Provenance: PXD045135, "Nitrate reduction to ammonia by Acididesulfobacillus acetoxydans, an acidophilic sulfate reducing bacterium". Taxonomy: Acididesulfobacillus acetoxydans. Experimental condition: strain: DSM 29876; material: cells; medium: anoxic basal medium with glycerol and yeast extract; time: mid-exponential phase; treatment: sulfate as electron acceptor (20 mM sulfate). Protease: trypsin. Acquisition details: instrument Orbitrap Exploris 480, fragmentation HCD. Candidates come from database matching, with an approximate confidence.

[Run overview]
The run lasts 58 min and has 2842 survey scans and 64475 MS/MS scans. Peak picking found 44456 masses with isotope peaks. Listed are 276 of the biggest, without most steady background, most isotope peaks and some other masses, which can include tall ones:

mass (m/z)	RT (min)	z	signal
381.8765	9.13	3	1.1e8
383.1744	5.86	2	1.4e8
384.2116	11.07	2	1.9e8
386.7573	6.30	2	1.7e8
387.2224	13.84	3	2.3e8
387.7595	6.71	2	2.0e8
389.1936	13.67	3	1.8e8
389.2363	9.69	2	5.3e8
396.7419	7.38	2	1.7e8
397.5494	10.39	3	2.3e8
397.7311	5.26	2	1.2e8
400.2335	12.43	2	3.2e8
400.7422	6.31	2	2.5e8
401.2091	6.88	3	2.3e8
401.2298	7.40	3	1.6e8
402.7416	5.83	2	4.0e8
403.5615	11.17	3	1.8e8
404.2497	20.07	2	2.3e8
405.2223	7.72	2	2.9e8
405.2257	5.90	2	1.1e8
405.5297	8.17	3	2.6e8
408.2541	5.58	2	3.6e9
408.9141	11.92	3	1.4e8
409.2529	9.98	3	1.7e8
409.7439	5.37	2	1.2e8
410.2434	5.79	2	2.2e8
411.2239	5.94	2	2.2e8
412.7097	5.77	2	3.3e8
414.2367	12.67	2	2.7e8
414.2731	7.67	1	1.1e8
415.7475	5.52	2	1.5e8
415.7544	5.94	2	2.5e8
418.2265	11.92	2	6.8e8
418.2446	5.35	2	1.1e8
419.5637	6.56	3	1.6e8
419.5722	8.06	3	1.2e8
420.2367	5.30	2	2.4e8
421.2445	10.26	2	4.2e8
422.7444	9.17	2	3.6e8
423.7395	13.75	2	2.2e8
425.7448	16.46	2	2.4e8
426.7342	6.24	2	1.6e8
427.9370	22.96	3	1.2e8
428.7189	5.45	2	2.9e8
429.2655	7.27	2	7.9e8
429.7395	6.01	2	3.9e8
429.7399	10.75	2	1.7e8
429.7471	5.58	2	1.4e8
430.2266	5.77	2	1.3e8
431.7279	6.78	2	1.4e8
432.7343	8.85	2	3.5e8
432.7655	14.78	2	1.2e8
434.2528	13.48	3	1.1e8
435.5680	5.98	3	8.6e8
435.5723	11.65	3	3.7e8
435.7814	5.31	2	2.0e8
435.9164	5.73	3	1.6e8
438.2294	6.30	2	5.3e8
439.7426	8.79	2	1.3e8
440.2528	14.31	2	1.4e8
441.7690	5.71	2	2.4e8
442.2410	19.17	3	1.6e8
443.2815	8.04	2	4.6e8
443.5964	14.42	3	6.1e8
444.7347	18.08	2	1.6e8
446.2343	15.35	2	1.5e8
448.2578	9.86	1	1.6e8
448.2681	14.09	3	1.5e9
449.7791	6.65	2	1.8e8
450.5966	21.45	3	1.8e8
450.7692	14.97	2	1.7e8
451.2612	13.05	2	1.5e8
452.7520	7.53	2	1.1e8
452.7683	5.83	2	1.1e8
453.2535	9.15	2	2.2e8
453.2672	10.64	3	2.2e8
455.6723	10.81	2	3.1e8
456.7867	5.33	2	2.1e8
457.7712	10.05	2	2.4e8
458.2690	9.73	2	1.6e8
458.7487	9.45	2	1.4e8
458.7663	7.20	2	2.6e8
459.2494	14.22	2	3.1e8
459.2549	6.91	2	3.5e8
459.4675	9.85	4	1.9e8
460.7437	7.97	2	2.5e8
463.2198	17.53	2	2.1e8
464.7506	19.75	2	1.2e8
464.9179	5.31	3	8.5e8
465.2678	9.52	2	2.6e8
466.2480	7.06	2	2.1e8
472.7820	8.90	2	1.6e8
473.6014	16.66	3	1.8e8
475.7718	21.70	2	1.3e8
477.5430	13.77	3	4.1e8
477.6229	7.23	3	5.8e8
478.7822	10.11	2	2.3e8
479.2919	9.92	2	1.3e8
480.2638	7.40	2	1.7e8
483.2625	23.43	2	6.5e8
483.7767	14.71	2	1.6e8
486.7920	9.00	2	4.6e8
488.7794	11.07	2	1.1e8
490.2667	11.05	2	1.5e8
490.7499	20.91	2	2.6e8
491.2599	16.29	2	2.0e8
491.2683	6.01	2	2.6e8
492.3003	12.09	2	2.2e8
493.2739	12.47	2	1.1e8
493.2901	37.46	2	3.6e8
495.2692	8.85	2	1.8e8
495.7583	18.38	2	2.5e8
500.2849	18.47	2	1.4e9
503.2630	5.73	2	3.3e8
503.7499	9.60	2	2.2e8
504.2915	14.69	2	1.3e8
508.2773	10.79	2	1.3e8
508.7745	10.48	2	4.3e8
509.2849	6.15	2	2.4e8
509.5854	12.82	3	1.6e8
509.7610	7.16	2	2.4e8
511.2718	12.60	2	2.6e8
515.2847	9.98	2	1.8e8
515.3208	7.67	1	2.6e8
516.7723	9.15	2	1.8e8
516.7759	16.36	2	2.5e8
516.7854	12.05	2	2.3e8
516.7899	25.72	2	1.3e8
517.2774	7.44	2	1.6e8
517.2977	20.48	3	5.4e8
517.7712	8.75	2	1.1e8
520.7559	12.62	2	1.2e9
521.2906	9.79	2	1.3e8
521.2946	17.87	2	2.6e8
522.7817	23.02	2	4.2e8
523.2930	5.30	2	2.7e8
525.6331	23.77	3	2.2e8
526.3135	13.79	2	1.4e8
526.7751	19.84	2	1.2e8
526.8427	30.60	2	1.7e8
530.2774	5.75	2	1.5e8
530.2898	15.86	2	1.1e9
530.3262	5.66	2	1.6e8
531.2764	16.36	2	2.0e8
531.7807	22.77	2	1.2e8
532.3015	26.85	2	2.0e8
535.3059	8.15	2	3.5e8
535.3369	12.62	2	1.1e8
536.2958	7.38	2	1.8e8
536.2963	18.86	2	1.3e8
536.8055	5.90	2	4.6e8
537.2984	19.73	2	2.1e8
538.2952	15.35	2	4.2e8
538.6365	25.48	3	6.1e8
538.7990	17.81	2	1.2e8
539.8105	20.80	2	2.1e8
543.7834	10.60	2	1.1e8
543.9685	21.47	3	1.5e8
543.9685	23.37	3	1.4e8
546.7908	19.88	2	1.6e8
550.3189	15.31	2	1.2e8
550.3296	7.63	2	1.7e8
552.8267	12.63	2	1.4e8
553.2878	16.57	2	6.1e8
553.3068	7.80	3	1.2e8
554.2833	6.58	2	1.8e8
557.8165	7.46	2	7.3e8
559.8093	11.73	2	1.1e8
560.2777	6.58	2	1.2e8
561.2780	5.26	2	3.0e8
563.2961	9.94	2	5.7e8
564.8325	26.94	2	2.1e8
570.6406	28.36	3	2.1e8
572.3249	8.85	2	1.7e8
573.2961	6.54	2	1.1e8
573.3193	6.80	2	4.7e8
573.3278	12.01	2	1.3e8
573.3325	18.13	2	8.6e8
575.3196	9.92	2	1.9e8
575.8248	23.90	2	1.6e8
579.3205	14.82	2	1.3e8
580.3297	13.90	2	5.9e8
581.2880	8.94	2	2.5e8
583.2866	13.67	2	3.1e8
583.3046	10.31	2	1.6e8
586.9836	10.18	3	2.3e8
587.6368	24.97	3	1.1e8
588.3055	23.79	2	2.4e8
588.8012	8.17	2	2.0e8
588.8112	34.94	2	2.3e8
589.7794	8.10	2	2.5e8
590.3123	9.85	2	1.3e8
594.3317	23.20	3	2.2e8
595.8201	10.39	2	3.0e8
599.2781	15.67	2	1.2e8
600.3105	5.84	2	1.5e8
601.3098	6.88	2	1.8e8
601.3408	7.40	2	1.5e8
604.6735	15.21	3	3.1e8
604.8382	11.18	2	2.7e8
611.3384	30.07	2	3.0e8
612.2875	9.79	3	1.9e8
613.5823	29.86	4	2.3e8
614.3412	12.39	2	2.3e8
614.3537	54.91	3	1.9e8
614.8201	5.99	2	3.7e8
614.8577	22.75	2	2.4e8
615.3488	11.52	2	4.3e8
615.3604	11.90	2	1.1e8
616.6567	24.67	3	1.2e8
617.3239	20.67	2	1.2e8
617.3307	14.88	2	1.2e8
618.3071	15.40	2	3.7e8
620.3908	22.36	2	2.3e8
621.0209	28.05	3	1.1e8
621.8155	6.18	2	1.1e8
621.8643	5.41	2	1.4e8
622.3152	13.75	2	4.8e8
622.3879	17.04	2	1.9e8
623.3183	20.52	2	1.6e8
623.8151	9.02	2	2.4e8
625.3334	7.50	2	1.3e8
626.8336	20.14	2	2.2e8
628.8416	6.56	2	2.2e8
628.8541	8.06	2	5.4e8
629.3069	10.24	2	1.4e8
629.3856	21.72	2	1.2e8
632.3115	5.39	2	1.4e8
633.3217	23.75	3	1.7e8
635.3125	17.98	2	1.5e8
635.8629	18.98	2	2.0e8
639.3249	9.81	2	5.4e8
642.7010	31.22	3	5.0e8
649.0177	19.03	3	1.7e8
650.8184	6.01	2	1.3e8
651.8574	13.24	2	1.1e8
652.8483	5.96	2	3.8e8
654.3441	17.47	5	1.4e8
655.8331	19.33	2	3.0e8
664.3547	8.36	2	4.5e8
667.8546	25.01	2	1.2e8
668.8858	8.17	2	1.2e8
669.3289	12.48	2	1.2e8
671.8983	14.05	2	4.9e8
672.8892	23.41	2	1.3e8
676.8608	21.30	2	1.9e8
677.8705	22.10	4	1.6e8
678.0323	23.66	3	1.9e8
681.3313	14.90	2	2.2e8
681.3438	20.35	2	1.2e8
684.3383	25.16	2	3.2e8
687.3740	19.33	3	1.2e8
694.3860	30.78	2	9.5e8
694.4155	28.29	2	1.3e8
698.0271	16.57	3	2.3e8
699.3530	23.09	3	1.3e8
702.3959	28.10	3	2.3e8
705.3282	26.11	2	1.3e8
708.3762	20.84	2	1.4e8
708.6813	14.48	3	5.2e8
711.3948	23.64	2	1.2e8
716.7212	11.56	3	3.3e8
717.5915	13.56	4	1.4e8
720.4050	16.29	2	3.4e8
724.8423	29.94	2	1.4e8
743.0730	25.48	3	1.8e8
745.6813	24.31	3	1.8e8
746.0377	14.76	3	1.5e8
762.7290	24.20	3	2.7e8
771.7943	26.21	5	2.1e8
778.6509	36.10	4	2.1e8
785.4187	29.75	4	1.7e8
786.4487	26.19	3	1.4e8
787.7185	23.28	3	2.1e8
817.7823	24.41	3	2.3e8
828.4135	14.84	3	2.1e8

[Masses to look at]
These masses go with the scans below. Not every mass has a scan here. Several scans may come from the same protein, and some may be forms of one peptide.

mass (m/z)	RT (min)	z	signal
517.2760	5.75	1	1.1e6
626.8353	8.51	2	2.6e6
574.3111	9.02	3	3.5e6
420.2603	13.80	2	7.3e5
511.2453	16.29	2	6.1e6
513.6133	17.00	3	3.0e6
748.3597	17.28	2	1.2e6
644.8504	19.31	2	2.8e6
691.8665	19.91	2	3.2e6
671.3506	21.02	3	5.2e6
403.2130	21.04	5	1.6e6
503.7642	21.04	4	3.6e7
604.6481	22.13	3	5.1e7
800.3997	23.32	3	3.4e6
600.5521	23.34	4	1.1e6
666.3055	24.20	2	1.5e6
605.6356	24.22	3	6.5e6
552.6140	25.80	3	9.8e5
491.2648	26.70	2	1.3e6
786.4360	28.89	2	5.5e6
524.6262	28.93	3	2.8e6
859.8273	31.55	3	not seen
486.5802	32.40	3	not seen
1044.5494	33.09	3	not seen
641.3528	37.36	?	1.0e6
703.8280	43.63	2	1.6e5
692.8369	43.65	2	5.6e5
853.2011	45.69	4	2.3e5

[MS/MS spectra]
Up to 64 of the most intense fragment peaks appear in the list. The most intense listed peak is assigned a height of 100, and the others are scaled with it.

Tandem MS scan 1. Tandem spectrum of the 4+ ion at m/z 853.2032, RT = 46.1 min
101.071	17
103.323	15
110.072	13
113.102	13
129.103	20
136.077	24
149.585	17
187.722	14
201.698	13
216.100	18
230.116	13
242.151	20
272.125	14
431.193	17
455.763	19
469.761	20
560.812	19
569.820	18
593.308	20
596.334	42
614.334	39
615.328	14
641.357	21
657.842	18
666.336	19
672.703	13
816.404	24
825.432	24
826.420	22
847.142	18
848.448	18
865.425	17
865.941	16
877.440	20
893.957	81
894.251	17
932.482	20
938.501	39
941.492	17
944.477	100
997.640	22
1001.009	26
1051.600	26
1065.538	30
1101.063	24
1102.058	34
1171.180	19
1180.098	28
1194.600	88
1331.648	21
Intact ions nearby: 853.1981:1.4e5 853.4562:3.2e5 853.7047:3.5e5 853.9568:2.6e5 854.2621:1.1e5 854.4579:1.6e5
Peptide call: SYLHIPNIISAAELTGVDAIHPGYGFLAENAR
ID confidence: fairly high
Assignments: 110.07 [immonium H], 136.08 [immonium Y], 230.12 [internal SAA], 272.13 [internal AAE], 469.76 [b(8)²⁺], 560.81 [b(10)-H2O²⁺], 569.82 [b(10)²⁺], 596.33 [b(11)-H2O²⁺], 614.33 [b(5)], 666.34 [y(12)²⁺], 825.43 [b(7)], 893.96 [y(17)²⁺], 938.50 [b(8)], 944.48 [y(18)²⁺], 1001.01 [y(19)²⁺], 1051.60 [b(9)], 1065.54 [y(20)²⁺], 1101.06 [y(21)²⁺], 1180.10 [y(23)²⁺], 1194.60 [y(11)], 1331.65 [y(12)]

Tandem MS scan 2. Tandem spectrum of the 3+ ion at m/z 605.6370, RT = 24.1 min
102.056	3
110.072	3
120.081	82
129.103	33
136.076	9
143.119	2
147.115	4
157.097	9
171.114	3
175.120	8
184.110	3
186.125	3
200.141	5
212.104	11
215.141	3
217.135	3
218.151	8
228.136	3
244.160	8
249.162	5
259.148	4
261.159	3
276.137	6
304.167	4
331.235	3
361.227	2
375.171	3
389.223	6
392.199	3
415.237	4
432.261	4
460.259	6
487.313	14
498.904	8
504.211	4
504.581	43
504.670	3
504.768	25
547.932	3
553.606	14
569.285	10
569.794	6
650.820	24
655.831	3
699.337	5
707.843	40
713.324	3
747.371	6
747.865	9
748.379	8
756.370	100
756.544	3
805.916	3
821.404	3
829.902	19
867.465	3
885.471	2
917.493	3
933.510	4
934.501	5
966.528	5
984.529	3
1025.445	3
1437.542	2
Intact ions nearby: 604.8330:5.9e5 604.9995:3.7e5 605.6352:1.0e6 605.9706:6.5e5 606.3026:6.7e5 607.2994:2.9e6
Peptide call: GVFPNYEGSVYDGVRR
ID confidence: high
Assignments: 102.06 [immonium E], 120.08 [immonium F], 129.10 [a(2)], 136.08 [immonium Y], 157.10 [b(2)], 175.12 [y(1)], 184.11 [internal PN-CO], 212.10 [internal PN], 244.16 [y(4)²⁺], 304.17 [b(3)], 375.17 [internal PNY], 487.31 [y(4)], 504.21 [internal PNYE], 504.58 [y(13)³⁺], 504.77 [y(9)²⁺], 553.61 [y(14)³⁺], 569.29 [y(10)²⁺], 650.82 [y(11)²⁺], 707.84 [y(12)²⁺], 747.37 [y(13)-H2O²⁺], 748.38 [y(6)-NH3], 756.37 [y(13)²⁺], 829.90 [y(14)²⁺]

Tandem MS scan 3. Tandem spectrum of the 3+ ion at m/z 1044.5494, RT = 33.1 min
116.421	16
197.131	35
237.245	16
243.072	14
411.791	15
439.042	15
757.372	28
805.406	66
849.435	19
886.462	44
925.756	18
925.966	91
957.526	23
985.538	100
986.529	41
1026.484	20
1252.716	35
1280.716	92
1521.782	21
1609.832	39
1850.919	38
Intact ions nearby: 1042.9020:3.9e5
Peptide call: ARQSMIAAGVPVVPGSPGPVDDLAQAEEIAGK with an M+1 precursor
ID confidence: low
Assignments: 197.13 [internal VP], 805.41 [y(16)²⁺], 886.46 [b(9)], 925.97 [y(19)²⁺], 985.54 [b(10)], 1280.72 [b(13)], 1521.78 [y(31)-NH3²⁺], 1609.83 [y(16)], 1850.92 [y(19)]

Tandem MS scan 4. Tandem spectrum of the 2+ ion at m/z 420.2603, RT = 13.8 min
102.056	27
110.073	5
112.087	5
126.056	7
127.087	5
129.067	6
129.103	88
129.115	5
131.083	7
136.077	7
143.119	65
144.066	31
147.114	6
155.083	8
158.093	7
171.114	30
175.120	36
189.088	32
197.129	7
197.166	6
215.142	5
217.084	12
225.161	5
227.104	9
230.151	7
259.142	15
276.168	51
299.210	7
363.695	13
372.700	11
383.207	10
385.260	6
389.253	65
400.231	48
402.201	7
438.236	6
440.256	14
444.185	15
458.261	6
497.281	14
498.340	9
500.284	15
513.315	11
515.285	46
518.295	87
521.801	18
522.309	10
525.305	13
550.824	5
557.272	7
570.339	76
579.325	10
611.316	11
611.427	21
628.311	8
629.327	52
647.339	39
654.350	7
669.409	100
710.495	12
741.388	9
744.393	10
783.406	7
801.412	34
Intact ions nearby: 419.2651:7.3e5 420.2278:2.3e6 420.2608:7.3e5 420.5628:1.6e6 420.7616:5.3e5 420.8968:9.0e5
Peptide call: AVVGLPQR
ID confidence: high
Assignments: 112.09 [immonium R-NH3], 129.12 [immonium R], 143.12 [a(2)], 158.09 [y(1)-NH3], 171.11 [b(2)], 175.12 [y(1)], 383.21 [y(3)-NH3], 400.23 [y(3)], 513.32 [y(4)], 570.34 [y(5)], 669.41 [y(6)]
Likely interfering peptide: DTKLGPEEITR, charge 3, m/z 420.23; its peaks: 217.08 [b(2)], 276.17 [y(2)], 389.25 [y(3)], 458.26 [b(4)], 515.29 [b(5)], 518.30 [y(4)], 647.34 [y(5)], 744.39 [y(6)], 801.41 [y(7)]

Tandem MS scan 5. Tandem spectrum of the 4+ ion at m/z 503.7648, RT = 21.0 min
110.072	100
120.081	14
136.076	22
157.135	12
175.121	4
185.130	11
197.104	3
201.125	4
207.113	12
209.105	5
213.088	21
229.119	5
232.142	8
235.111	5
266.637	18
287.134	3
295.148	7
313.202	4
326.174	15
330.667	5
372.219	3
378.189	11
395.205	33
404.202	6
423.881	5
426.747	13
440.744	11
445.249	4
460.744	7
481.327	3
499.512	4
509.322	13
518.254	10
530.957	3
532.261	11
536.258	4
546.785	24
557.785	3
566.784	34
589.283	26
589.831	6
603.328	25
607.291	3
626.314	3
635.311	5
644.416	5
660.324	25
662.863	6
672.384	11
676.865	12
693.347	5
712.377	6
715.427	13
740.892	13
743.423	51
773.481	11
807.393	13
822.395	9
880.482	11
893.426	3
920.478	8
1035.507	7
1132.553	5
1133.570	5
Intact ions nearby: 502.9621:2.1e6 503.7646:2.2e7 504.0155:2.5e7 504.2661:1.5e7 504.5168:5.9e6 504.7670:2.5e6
Peptide call: GRVPVYAHPDLFAGHYGR
ID confidence: high
Assignments: 110.07 [immonium H], 120.08 [immonium F], 136.08 [immonium Y], 175.12 [y(1)], 197.10 [b(2)-NH3], 201.13 [internal DL-CO], 207.11 [internal YA-CO], 209.11 [internal AH], 213.09 [internal PD], 229.12 [internal DL], 232.14 [y(2)], 235.11 [internal YA], 266.64 [y(4)²⁺], 295.15 [y(5)²⁺], 313.20 [b(3)], 326.17 [internal PDL], 330.67 [y(6)²⁺], 372.22 [b(7)²⁺], 378.19 [y(10)³⁺], 395.21 [y(3)], 404.20 [y(7)²⁺], 423.88 [y(11)³⁺], 440.74 [b(8)²⁺], 460.74 [y(8)²⁺], 481.33 [a(5)], 499.51 [precursor-NH3⁴⁺], 509.32 [b(5)], 518.25 [y(9)²⁺], 532.26 [y(4)], 546.79 [b(10)²⁺], 557.79 [y(10)-H2O²⁺], 566.78 [y(10)²⁺], 589.28 [y(5)], 603.33 [b(11)²⁺], 626.31 [y(11)-H2O²⁺], 635.31 [y(11)²⁺], 660.32 [y(6)], 672.38 [b(6)], 676.87 [b(12)²⁺], 712.38 [b(13)²⁺], 715.43 [a(7)], 740.89 [b(14)²⁺], 743.42 [b(7)], 807.39 [y(7)], 880.48 [b(8)], 920.48 [y(8)], 1035.51 [y(9)], 1132.55 [y(10)]

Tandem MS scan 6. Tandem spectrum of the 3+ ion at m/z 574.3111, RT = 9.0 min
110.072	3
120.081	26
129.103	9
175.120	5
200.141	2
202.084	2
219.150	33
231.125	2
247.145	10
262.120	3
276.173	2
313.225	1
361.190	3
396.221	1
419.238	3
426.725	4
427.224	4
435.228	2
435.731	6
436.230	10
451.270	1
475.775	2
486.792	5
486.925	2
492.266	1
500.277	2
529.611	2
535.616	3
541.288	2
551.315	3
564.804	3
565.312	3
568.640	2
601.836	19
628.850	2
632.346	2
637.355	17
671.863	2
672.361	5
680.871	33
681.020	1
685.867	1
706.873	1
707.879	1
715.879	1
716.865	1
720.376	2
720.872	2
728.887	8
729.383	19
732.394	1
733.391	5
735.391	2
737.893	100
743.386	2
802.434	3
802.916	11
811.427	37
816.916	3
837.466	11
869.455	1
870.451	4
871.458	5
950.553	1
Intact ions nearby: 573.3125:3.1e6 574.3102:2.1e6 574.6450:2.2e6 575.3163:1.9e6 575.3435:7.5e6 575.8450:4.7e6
Peptide call: VFNSATEAVKQGGTRR
ID confidence: high
Assignments: 120.08 [immonium F], 175.12 [y(1)], 202.08 [internal NS], 219.15 [a(2)], 247.15 [b(2)], 262.12 [internal FN], 361.19 [b(3)], 451.27 [y(8)²⁺], 486.79 [y(9)²⁺], 492.27 [y(14)³⁺], 541.29 [y(15)³⁺], 551.32 [y(10)²⁺], 568.64 [precursor-NH3³⁺], 601.84 [y(11)²⁺], 637.36 [y(12)²⁺], 671.86 [y(13)-H2O²⁺], 672.36 [y(13)-NH3²⁺], 680.87 [y(13)²⁺], 728.89 [y(14)-H2O²⁺], 729.38 [y(14)-NH3²⁺], 737.89 [y(14)²⁺], 802.92 [y(15)-NH3²⁺], 811.43 [y(15)²⁺]

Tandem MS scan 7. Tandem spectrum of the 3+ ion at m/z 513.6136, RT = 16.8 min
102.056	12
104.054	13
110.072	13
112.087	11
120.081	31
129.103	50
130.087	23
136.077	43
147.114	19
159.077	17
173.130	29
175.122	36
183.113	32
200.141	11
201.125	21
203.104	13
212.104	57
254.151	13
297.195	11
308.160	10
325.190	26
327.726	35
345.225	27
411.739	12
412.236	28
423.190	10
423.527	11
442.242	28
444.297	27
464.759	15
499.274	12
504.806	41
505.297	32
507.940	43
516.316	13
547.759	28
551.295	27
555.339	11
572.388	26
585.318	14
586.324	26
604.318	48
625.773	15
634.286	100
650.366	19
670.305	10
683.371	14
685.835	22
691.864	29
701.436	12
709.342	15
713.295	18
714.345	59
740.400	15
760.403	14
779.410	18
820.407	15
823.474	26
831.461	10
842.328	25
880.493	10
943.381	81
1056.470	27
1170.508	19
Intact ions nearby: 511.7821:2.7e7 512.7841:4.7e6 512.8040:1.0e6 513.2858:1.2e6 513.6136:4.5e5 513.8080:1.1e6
Peptide call: RGEVYTNFIQRR
ID confidence: fairly high
Assignments: 102.06 [immonium E], 112.09 [immonium R-NH3], 120.08 [immonium F], 136.08 [immonium Y], 175.12 [y(1)], 442.24 [b(4)], 507.94 [precursor-NH3³⁺], 555.34 [y(4)-NH3], 691.86 [y(11)²⁺], 820.41 [b(7)]

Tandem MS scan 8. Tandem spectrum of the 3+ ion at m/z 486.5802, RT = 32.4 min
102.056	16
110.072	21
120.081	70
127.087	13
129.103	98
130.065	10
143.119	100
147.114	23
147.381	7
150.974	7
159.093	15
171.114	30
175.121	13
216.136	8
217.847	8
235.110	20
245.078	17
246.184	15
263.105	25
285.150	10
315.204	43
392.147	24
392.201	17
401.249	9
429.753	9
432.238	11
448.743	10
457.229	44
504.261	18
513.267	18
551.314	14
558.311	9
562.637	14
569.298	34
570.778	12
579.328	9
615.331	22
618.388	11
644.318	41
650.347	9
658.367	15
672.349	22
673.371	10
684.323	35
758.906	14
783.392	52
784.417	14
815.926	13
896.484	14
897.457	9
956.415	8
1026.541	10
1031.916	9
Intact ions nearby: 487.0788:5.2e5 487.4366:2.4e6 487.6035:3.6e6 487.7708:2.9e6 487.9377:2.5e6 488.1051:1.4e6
Peptide call: AVFDEIVDHAWR
ID confidence: high
Assignments: 102.06 [immonium E], 110.07 [immonium H], 120.08 [immonium F], 143.12 [a(2)], 159.09 [immonium W], 171.11 [b(2)], 175.12 [y(1)], 235.11 [internal FD-CO], 245.08 [internal DE], 263.11 [internal FD], 285.15 [y(4)²⁺], 392.15 [internal FDE], 392.20 [y(6)²⁺], 432.24 [y(3)], 448.74 [y(7)²⁺], 457.23 [internal DEIV], 504.26 [y(8)-H2O²⁺], 513.27 [y(8)²⁺], 569.30 [y(4)], 570.78 [y(9)²⁺], 644.32 [y(10)²⁺], 684.32 [y(5)], 783.39 [y(6)], 896.48 [y(7)]

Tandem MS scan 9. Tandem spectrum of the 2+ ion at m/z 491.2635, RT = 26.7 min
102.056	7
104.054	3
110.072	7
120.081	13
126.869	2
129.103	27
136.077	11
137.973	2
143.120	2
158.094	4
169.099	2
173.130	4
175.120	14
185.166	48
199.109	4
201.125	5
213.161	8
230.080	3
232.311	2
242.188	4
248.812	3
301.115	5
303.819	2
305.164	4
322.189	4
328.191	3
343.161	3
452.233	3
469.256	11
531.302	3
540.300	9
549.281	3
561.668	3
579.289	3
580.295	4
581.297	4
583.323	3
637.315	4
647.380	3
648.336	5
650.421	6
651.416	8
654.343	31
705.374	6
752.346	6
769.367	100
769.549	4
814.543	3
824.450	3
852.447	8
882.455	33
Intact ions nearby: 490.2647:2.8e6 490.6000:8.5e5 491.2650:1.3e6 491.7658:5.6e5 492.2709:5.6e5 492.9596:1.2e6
Peptide call: VLDNAFFR
ID confidence: high
Assignments: 120.08 [immonium F], 158.09 [y(1)-NH3], 175.12 [y(1)], 185.17 [a(2)], 213.16 [b(2)], 230.08 [internal DN], 301.12 [internal DNA], 305.16 [y(2)-NH3], 322.19 [y(2)], 328.19 [b(3)], 343.16 [internal LDN], 452.23 [y(3)-NH3], 469.26 [y(3)], 540.30 [y(4)], 637.32 [y(5)-NH3], 654.34 [y(5)], 752.35 [y(6)-NH3], 769.37 [y(6)], 882.46 [y(7)]

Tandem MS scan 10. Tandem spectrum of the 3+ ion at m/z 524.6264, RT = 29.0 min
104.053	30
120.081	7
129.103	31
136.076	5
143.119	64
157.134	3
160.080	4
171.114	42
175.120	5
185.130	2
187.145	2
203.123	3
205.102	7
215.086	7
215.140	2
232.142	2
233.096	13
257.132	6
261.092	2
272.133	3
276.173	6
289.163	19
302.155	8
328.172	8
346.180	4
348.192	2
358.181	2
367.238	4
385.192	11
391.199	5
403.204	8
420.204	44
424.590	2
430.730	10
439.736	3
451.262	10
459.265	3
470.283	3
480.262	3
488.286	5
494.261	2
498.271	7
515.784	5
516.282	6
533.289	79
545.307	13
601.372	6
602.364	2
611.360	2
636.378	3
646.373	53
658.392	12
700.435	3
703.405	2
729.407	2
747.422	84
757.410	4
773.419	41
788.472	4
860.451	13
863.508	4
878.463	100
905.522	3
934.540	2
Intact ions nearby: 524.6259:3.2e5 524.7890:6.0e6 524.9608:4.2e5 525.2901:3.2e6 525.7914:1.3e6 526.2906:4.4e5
Peptide call: NGEPGIVFLDRLNK
ID confidence: low
Assignments: 120.08 [immonium F], 129.10 [y(1)-H2O], 424.59 [y(11)³⁺], 636.38 [y(11)²⁺], 729.41 [y(13)²⁺], 905.52 [y(7)]
Likely interfering peptide: AVMTLLMGGR, charge 2, m/z 524.79; its peaks: 171.11 [b(2)], 175.12 [y(1)], 232.14 [y(2)], 289.16 [y(3)], 302.16 [b(3)], 403.20 [b(4)], 420.20 [y(4)], 516.28 [b(5)], 533.29 [y(5)], 646.37 [y(6)], 747.42 [y(7)], 878.46 [y(8)]

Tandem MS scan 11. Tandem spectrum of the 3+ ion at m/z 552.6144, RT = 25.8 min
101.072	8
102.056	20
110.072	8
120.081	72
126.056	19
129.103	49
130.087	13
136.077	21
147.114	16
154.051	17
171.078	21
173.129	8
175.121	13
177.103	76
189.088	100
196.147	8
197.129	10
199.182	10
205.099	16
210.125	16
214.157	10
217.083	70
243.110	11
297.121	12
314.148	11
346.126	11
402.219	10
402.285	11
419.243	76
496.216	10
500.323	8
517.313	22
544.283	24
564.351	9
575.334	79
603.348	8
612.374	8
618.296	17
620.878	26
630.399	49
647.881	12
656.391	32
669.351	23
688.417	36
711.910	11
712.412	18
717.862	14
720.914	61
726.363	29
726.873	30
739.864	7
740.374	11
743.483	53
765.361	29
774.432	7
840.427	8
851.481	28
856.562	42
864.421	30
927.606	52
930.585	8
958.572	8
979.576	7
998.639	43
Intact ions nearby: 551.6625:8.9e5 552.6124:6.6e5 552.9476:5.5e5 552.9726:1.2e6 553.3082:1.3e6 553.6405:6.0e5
Peptide call: GFNGEGDKYLGVPFR
ID confidence: high
Assignments: 102.06 [immonium E], 120.08 [immonium F], 136.08 [immonium Y], 175.12 [y(1)], 177.10 [a(2)], 205.10 [b(2)], 210.13 [y(3)²⁺], 402.22 [y(3)-NH3], 419.24 [y(3)], 575.33 [y(5)], 669.35 [y(12)²⁺], 688.42 [y(6)], 717.86 [y(13)-NH3²⁺], 851.48 [y(7)], 979.58 [y(8)]
Likely interfering peptide: SEEANQAALLLDRVK, charge 3, m/z 552.97; its peaks: 147.11 [y(1)], 217.08 [b(2)], 346.13 [b(3)], 402.29 [y(3)], 517.31 [y(4)], 630.40 [y(5)], 743.48 [y(6)], 856.56 [y(7)], 927.61 [y(8)], 998.64 [y(9)]

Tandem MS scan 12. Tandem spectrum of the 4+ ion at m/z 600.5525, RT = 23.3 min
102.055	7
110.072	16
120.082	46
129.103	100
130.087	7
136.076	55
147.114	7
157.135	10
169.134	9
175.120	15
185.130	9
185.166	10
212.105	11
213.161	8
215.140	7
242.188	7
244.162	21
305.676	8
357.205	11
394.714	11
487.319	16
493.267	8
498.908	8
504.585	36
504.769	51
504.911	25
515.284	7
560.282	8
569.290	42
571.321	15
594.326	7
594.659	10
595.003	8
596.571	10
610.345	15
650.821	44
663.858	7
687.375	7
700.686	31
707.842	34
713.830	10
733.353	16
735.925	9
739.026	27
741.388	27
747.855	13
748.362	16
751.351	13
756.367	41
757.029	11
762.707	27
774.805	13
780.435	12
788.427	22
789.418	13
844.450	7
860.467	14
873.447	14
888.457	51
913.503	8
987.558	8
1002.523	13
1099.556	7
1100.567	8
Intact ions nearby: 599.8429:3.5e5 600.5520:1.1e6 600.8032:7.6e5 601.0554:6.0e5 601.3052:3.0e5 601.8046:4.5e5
Compared with scan 2, this peptide measures about 584.29 Da heavier. Shared peaks include scan 2's y(4), y(4)²⁺, y(9)²⁺, y(10)²⁺, y(11)²⁺, y(12)²⁺, y(13)²⁺ and y(13)³⁺. Moved by the same mass: that scan's b(2) to 741.39 (b(7) here), b(3) to 888.46 (b(8) here).
Peptide call: LADERGVFPNYEGSVYDGVRR
ID confidence: high
Assignments: 102.06 [immonium E], 120.08 [immonium F], 136.08 [immonium Y], 157.14 [a(2)], 175.12 [y(1)], 185.13 [b(2)], 212.11 [internal PN], 244.16 [y(4)²⁺], 487.32 [y(4)], 493.27 [b(9)²⁺], 504.59 [y(13)³⁺], 504.77 [y(9)²⁺], 560.28 [y(10)-H2O²⁺], 569.29 [y(10)²⁺], 650.82 [y(11)²⁺], 700.69 [y(18)³⁺], 707.84 [y(12)²⁺], 739.03 [y(19)³⁺], 741.39 [b(7)], 747.86 [y(13)-NH3²⁺], 748.36 [y(13)-NH3²⁺ 13C], 756.37 [y(13)²⁺], 762.71 [y(20)³⁺], 860.47 [a(8)], 888.46 [b(8)], 1099.56 [b(10)], 1100.57 [b(10) 13C]

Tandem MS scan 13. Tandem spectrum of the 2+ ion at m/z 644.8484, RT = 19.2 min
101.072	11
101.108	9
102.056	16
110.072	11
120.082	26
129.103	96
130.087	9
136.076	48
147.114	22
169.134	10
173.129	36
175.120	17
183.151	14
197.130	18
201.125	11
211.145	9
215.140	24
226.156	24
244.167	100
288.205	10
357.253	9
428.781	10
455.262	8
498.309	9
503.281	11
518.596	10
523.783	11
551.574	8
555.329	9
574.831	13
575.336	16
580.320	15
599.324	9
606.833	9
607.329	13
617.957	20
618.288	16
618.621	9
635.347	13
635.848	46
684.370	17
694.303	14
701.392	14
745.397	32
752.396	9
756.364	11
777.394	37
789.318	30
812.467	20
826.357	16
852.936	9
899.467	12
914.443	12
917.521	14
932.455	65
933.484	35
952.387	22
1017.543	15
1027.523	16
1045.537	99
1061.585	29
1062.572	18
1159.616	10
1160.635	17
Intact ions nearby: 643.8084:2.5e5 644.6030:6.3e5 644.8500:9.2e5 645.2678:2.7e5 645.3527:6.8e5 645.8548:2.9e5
Peptide call: EIEFRQELPK
ID confidence: fairly high
Assignments: 101.07 [immonium Q], 101.11 [immonium K], 102.06 [a(1)], 120.08 [immonium F], 129.10 [y(1)-H2O], 130.09 [y(1)-NH3], 147.11 [y(1)], 215.14 [a(2)], 226.16 [y(2)-H2O], 244.17 [y(2)], 357.25 [y(3)], 523.78 [y(8)²⁺], 580.32 [y(9)²⁺], 635.85 [precursor-H2O²⁺], 914.44 [b(7)-H2O], 917.52 [y(7)], 932.46 [b(7)], 1017.54 [a(8)], 1027.52 [b(8)-H2O], 1045.54 [b(8)]

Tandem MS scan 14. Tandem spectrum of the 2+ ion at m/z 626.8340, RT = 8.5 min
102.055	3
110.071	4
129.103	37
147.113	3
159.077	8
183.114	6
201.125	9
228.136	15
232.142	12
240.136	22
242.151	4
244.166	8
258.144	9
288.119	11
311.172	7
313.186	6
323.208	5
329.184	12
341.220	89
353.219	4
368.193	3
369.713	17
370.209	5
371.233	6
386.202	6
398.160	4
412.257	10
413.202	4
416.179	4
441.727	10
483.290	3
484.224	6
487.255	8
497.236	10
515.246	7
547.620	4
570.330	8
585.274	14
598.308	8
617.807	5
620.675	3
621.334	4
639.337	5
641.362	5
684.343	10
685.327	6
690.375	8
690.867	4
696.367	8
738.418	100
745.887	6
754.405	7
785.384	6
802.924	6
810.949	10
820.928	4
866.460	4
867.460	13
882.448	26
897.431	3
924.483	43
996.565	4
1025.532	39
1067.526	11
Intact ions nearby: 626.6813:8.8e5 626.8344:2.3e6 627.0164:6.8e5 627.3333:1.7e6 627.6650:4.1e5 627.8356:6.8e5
Peptide call: AGVTGEPASAAPPK
ID confidence: high
Assignments: 102.06 [immonium E], 129.10 [y(1)-H2O], 147.11 [y(1)], 159.08 [internal TG], 183.11 [internal VT-H2O], 201.13 [internal VT], 228.14 [b(3)], 240.14 [internal AAP], 244.17 [y(2)], 288.12 [internal TGE], 311.17 [b(4)-H2O], 323.21 [y(3)-H2O], 329.18 [b(4)], 341.22 [y(3)], 368.19 [b(5)-H2O], 369.71 [y(8)²⁺], 386.20 [b(5)], 412.26 [y(4)], 483.29 [y(5)], 487.26 [a(6)], 497.24 [b(6)-H2O], 515.25 [b(6)], 570.33 [y(6)], 641.36 [y(7)], 738.42 [y(8)], 867.46 [y(9)], 924.48 [y(10)], 1025.53 [y(11)]
Likely interfering peptide: EKLQALKGQPTVTHDGR, charge 3, m/z 626.68; its peaks: 232.14 [y(2)], 258.14 [b(2)], 371.23 [b(3)], 585.27 [y(5)], 684.34 [y(6)], 882.45 [y(8)], 1067.53 [y(10)]

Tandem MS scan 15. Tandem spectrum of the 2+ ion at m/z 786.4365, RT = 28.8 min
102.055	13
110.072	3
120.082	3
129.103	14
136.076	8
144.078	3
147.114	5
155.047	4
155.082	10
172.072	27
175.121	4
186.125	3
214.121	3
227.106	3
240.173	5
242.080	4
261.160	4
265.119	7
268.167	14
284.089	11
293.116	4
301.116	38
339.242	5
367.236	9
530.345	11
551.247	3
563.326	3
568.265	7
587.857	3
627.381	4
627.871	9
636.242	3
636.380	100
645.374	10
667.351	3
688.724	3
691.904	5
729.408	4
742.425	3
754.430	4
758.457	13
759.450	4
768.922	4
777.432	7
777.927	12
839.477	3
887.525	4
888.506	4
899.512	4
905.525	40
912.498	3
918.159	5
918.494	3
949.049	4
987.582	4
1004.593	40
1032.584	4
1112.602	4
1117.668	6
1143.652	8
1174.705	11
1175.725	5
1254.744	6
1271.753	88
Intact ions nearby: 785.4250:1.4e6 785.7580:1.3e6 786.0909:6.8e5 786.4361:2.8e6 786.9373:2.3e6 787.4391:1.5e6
Peptide call: NGEPGIVFLDRLNK
ID confidence: high
Assignments: 102.06 [immonium E], 120.08 [immonium F], 129.10 [y(1)-H2O], 144.08 [a(2)], 147.11 [y(1)], 155.05 [b(2)-NH3], 155.08 [internal PG], 172.07 [b(2)], 227.11 [internal EP], 261.16 [y(2)], 268.17 [internal PGI], 284.09 [b(3)-NH3], 301.12 [b(3)], 367.24 [internal PGIV], 530.35 [y(4)], 551.25 [b(6)-NH3], 568.27 [b(6)], 587.86 [y(10)²⁺], 627.38 [y(11)-H2O²⁺], 627.87 [y(11)-NH3²⁺], 636.38 [y(11)²⁺], 645.37 [y(5)], 667.35 [b(7)], 691.90 [y(12)-H2O²⁺], 729.41 [y(13)²⁺], 758.46 [y(6)], 777.43 [precursor-H2O²⁺], 777.93 [precursor-NH3²⁺], 887.53 [y(7)-H2O], 888.51 [y(7)-NH3], 905.53 [y(7)], 987.58 [y(8)-NH3], 1004.59 [y(8)], 1117.67 [y(9)], 1174.71 [y(10)], 1254.74 [y(11)-NH3], 1271.75 [y(11)]

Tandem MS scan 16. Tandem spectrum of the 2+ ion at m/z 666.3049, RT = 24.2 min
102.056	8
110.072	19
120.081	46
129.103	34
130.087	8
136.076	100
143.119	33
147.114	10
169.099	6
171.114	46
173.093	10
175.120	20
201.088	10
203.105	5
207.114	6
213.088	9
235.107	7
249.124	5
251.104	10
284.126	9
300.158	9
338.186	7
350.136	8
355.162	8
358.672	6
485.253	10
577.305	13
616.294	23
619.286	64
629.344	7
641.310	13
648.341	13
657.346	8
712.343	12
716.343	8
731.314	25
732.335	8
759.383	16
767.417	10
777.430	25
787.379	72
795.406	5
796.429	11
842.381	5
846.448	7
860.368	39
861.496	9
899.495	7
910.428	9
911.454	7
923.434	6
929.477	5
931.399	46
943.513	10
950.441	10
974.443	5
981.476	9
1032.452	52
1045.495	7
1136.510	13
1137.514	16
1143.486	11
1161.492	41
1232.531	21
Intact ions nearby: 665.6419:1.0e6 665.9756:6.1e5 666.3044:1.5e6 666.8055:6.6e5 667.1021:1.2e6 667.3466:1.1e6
Peptide call: VAETAEDMFYR
ID confidence: high
Assignments: 102.06 [immonium E], 120.08 [immonium F], 136.08 [immonium Y], 143.12 [a(2)], 171.11 [b(2)], 173.09 [internal TA], 175.12 [y(1)], 201.09 [internal AE], 300.16 [b(3)], 338.19 [y(2)], 485.25 [y(3)], 616.29 [y(4)], 860.37 [y(6)], 931.40 [y(7)], 1032.45 [y(8)], 1143.49 [y(9)-H2O], 1161.49 [y(9)], 1232.53 [y(10)]

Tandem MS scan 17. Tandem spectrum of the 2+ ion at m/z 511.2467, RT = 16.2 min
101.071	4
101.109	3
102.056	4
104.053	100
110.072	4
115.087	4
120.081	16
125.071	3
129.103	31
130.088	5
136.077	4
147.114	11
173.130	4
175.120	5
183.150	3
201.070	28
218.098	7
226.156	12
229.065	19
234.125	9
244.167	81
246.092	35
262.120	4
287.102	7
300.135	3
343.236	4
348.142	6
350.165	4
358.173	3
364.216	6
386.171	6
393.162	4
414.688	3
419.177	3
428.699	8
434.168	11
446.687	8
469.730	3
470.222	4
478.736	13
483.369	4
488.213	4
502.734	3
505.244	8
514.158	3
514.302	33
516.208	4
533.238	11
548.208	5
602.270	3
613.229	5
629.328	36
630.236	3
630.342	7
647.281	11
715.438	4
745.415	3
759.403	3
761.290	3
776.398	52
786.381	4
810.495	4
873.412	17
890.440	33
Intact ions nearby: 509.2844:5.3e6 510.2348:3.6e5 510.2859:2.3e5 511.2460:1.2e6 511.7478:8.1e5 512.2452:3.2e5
Peptide call: MNFDGNVPK
ID confidence: high
Assignments: 101.11 [immonium K], 104.05 [immonium M], 120.08 [immonium F], 129.10 [y(1)-H2O], 130.09 [y(1)-NH3], 147.11 [y(1)], 218.10 [a(2)], 226.16 [y(2)-H2O], 229.07 [b(2)-NH3], 234.13 [internal NF-CO], 244.17 [y(2)], 246.09 [b(2)], 262.12 [internal NF], 287.10 [internal DGN], 343.24 [y(3)], 386.17 [internal DGNV], 393.16 [b(3)], 434.17 [internal NFDG], 502.73 [precursor-NH3²⁺], 514.30 [y(5)], 629.33 [y(6)], 761.29 [b(7)-NH3], 776.40 [y(7)], 873.41 [y(8)-NH3], 890.44 [y(8)]

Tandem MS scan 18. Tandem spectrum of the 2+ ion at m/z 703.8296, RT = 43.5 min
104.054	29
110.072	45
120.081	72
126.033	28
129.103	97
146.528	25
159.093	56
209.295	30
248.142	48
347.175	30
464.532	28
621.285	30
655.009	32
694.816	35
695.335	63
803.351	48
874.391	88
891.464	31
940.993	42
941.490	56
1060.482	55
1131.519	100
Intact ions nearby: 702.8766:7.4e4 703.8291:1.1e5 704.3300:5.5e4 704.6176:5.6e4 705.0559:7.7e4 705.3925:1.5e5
Peptide call: QFAWAGAGSTLEF and a sodium ion in place of a proton (+21.982 Da), position not fixed by the fragments
ID confidence: very low
Assignments: 120.08 [immonium F], 159.09 [immonium W], 248.14 [a(2)], 347.18 [b(3)], 694.82 [precursor-H2O²⁺], 874.39 [y(9)], 1060.48 [y(10)], 1131.52 [y(11)]

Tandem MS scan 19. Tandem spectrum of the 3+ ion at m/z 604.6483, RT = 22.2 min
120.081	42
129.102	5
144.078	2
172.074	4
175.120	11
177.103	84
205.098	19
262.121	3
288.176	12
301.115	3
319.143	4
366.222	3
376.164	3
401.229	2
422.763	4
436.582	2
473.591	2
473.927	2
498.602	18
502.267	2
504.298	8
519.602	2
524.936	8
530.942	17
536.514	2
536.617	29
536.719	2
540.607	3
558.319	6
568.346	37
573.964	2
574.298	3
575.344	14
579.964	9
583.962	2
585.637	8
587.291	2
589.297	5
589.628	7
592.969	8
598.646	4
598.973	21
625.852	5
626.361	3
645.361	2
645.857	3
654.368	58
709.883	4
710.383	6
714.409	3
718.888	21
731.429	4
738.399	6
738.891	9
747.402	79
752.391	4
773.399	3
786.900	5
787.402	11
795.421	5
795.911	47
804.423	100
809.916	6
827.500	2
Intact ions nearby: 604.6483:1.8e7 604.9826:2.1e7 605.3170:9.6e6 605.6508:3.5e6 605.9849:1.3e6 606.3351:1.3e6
Compared with scan 11, this peptide measures about 156.10 Da heavier. Shared peaks include that scan's b(2) and y(1). Shifted by that mass, divided by the ion's charge: scan 11's y(3) to 575.34 (y(4) here), y(3)²⁺ to 288.18 (y(4)²⁺ here), y(5) to 731.43 (y(6) here), y(12)²⁺ to 747.40 (y(13)²⁺ here).
Peptide call: GFNGEGDKYLGVPFRR
ID confidence: high
Assignments: 120.08 [immonium F], 144.08 [internal NG-CO], 172.07 [internal NG], 175.12 [y(1)], 177.10 [a(2)], 205.10 [b(2)], 262.12 [internal FN], 288.18 [y(4)²⁺], 301.12 [internal NGE], 319.14 [b(3)], 366.22 [y(6)²⁺], 376.16 [b(4)], 401.23 [internal PFR], 422.76 [y(7)²⁺], 498.60 [y(13)³⁺], 504.30 [y(8)²⁺], 536.62 [y(14)³⁺], 558.32 [y(4)-NH3], 568.35 [y(9)²⁺], 575.34 [y(4)], 585.64 [y(15)³⁺], 598.65 [precursor-H2O³⁺], 598.97 [precursor-NH3³⁺], 625.85 [y(10)²⁺], 645.36 [y(11)-H2O²⁺], 645.86 [y(11)-NH3²⁺], 654.37 [y(11)²⁺], 709.88 [y(12)-H2O²⁺], 710.38 [y(12)-NH3²⁺], 714.41 [y(6)-NH3], 718.89 [y(12)²⁺], 731.43 [y(6)], 738.40 [y(13)-H2O²⁺], 738.89 [y(13)-NH3²⁺], 747.40 [y(13)²⁺], 795.42 [y(14)-H2O²⁺], 795.91 [y(14)-NH3²⁺], 804.42 [y(14)²⁺], 827.50 [y(7)-NH3]

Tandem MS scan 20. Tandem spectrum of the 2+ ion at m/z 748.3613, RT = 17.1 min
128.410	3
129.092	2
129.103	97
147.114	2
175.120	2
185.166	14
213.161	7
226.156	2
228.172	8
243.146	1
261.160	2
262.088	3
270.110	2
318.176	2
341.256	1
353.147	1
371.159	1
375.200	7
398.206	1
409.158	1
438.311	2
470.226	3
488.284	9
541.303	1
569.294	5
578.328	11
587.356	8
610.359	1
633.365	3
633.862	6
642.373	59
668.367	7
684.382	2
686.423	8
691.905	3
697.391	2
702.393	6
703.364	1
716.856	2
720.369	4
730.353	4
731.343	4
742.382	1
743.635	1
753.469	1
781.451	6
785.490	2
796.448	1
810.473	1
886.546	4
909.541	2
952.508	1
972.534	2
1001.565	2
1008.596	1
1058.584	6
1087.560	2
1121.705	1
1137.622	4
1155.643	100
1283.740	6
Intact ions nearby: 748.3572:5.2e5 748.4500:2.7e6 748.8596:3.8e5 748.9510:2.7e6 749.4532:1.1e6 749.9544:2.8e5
Peptide call: M[Oxidation]NFDGNVPKGWSK
ID confidence: fairly high
Assignments: 129.10 [y(1)-H2O], 147.11 [y(1)], 262.09 [b(2)], 409.16 [b(3)], 684.38 [y(6)-H2O], 702.39 [y(6)], 972.53 [y(9)], 1087.56 [y(10)]
Likely interfering peptide: IVKPGDTVVVIGGGGK, charge 2, m/z 748.45; its peaks: 213.16 [b(2)], 261.16 [y(3)], 341.26 [b(3)], 375.20 [y(5)], 438.31 [b(4)], 488.28 [y(6)], 587.36 [y(7)], 610.36 [b(6)], 686.42 [y(8)], 785.49 [y(9)], 810.47 [b(8)], 886.55 [y(10)], 909.54 [b(9)], 1001.57 [y(11)], 1121.71 [b(11)], 1155.64 [y(13)], 1283.74 [y(14)]

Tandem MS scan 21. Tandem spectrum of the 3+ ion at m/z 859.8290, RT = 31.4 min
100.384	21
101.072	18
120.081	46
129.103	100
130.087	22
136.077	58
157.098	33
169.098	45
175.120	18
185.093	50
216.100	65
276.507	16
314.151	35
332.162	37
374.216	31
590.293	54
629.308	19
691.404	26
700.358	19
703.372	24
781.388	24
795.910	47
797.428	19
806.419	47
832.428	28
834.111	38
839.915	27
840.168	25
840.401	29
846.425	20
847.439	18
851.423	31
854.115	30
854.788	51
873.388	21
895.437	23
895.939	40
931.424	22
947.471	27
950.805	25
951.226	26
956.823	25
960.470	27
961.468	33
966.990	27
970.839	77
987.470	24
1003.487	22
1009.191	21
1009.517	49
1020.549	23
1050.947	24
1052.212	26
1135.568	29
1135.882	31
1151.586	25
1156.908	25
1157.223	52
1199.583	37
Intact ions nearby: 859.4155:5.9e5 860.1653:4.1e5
Peptide call: no reliable match

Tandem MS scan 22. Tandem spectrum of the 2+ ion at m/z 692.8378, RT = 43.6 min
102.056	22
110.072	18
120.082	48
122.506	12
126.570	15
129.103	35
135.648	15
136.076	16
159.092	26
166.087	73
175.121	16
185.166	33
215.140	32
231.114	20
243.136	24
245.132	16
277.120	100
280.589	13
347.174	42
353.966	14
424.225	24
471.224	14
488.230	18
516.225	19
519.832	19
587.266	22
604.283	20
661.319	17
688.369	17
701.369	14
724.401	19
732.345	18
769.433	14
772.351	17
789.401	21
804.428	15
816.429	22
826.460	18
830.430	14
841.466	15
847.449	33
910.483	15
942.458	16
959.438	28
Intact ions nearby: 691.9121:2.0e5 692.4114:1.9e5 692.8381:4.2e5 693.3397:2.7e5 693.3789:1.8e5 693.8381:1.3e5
Peptide call: QFAWAGAGSTLEF
ID confidence: fairly high
Assignments: 102.06 [immonium E], 120.08 [immonium F], 159.09 [immonium W], 166.09 [y(1)], 215.14 [internal TL], 243.14 [internal LE], 277.12 [y(2)-H2O], 347.17 [b(3)], 516.23 [b(4)-NH3], 587.27 [b(5)-NH3], 604.28 [b(5)], 661.32 [b(6)], 732.35 [b(7)], 772.35 [b(8)-NH3], 959.44 [b(10)-H2O]

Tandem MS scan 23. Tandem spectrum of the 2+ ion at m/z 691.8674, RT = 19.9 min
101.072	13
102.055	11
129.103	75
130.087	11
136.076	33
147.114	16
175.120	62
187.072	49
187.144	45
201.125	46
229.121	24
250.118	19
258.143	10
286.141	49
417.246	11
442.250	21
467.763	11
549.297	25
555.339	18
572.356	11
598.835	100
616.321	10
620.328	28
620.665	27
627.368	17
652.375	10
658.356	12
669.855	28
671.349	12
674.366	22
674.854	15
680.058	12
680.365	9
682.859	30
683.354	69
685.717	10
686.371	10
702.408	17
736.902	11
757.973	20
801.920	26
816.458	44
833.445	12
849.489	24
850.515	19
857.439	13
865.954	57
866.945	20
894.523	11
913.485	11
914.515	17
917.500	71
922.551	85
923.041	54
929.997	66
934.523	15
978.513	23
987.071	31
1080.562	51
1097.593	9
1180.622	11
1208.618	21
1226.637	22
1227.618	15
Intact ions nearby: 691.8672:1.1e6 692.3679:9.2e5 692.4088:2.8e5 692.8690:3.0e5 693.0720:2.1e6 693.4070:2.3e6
Peptide call: GEVYTNFIQRR
ID confidence: high
Assignments: 101.07 [immonium Q], 102.06 [immonium E], 136.08 [immonium Y], 175.12 [y(1)], 187.07 [b(2)], 201.13 [internal EV-CO], 229.12 [internal EV], 258.14 [a(3)], 286.14 [b(3)], 417.25 [y(6)²⁺], 442.25 [y(3)-NH3], 467.76 [y(7)²⁺], 549.30 [y(8)²⁺], 555.34 [y(4)-NH3], 572.36 [y(4)], 598.84 [y(9)²⁺], 682.86 [precursor-H2O²⁺], 683.35 [precursor-NH3²⁺], 702.41 [y(5)-NH3], 816.46 [y(6)-NH3], 917.50 [y(7)-NH3], 934.52 [y(7)], 1080.56 [y(8)-NH3], 1097.59 [y(8)], 1180.62 [a(10)], 1208.62 [b(10)]

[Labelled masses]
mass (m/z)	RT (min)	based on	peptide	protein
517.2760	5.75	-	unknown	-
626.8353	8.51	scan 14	AGVTGEPASAAPPK	Ribonucleoside-diphosphate reductase (A0A8S0VVS0)
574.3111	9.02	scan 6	VFNSATEAVKQGGTRR	Ribonucleoside-diphosphate reductase (A0A8S0VVS0)
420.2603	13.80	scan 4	AVVGLPQR	Ribonucleoside-diphosphate reductase (A0A8S0VVS0)
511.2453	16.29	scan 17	MNFDGNVPK	Ribonucleoside-diphosphate reductase (A0A8S0VVS0)
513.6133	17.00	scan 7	RGEVYTNFIQRR	Biotin carboxylase (A0A8S0WZR5)
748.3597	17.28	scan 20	M[Oxidation]NFDGNVPKGWSK	Ribonucleoside-diphosphate reductase (A0A8S0VVS0)
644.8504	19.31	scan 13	EIEFRQELPK	AMP-dependent synthetase/ligase (A0A8S0WXY8)
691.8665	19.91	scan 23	GEVYTNFIQRR	Biotin carboxylase (A0A8S0WZR5)
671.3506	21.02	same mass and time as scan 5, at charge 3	GRVPVYAHPDLFAGHYGR	Metallo-beta-lactamase super protein (A0A8S0WLJ8)
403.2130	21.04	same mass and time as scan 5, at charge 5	GRVPVYAHPDLFAGHYGR	Metallo-beta-lactamase super protein (A0A8S0WLJ8)
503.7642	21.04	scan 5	GRVPVYAHPDLFAGHYGR	Metallo-beta-lactamase super protein (A0A8S0WLJ8)
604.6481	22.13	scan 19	GFNGEGDKYLGVPFRR	Metallo-beta-lactamase super protein (A0A8S0WLJ8)
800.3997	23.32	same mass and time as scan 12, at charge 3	LADERGVFPNYEGSVYDGVRR	Ribonucleoside-diphosphate reductase (A0A8S0VVS0)
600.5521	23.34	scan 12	LADERGVFPNYEGSVYDGVRR	Ribonucleoside-diphosphate reductase (A0A8S0VVS0)
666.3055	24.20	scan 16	VAETAEDMFYR	Ribonucleoside-diphosphate reductase (A0A8S0VVS0)
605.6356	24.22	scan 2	GVFPNYEGSVYDGVRR	Ribonucleoside-diphosphate reductase (A0A8S0VVS0)
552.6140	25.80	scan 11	GFNGEGDKYLGVPFR	Metallo-beta-lactamase super protein (A0A8S0WLJ8)
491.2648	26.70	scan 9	VLDNAFFR	Biotin carboxylase (A0A8S0WZR5)
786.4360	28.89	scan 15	NGEPGIVFLDRLNK	Ribonucleoside-diphosphate reductase (A0A8S0VVS0)
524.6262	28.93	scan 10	NGEPGIVFLDRLNK (uncertain)	Ribonucleoside-diphosphate reductase (A0A8S0VVS0), if the peptide is right
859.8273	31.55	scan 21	unknown	-
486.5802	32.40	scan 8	AVFDEIVDHAWR	Ribonucleoside-diphosphate reductase (A0A8S0VVS0)
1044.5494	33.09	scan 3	ARQSMIAAGVPVVPGSPGPVDDLAQAEEIAGK with an M+1 precursor (uncertain)	Biotin carboxylase (A0A8S0WZR5), if the peptide is right
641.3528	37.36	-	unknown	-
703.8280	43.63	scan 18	QFAWAGAGSTLEF, carrying a sodium ion in place of a proton (+21.982 Da) at an undetermined site (only a guess)	Metallo-beta-lactamase super protein (A0A8S0WLJ8), if the peptide is right
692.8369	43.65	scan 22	QFAWAGAGSTLEF	Metallo-beta-lactamase super protein (A0A8S0WLJ8)
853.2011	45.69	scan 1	SYLHIPNIISAAELTGVDAIHPGYGFLAENAR	Biotin carboxylase (A0A8S0WZR5)

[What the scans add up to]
- Scans 1, 7, 9 and 23: 4 peptides of Biotin carboxylase (DEACI_2501, A0A8S0WZR5). These scans cover residues 59-90 and 425-444 of its 448 residues. Scan 3 may belong here too.
- Scans 2, 4, 6, 8, 12, 14, 15, 16, 17 and 20: 10 peptides of Ribonucleoside-diphosphate reductase (DEACI_0682, A0A8S0VVS0). These scans cover residues 1-13, 36-46, 160-175, 243-268, 435-442, 766-786 and 969-982 of its 1198 residues. Scan 10 may belong here too.
- Scans 5, 11, 19 and 22: 4 peptides of Metallo-beta-lactamase super protein (DEACI_0683, A0A8S0WLJ8). These scans cover residues 84-117 and 266-278 of its 278 residues. Scan 18 may belong here too.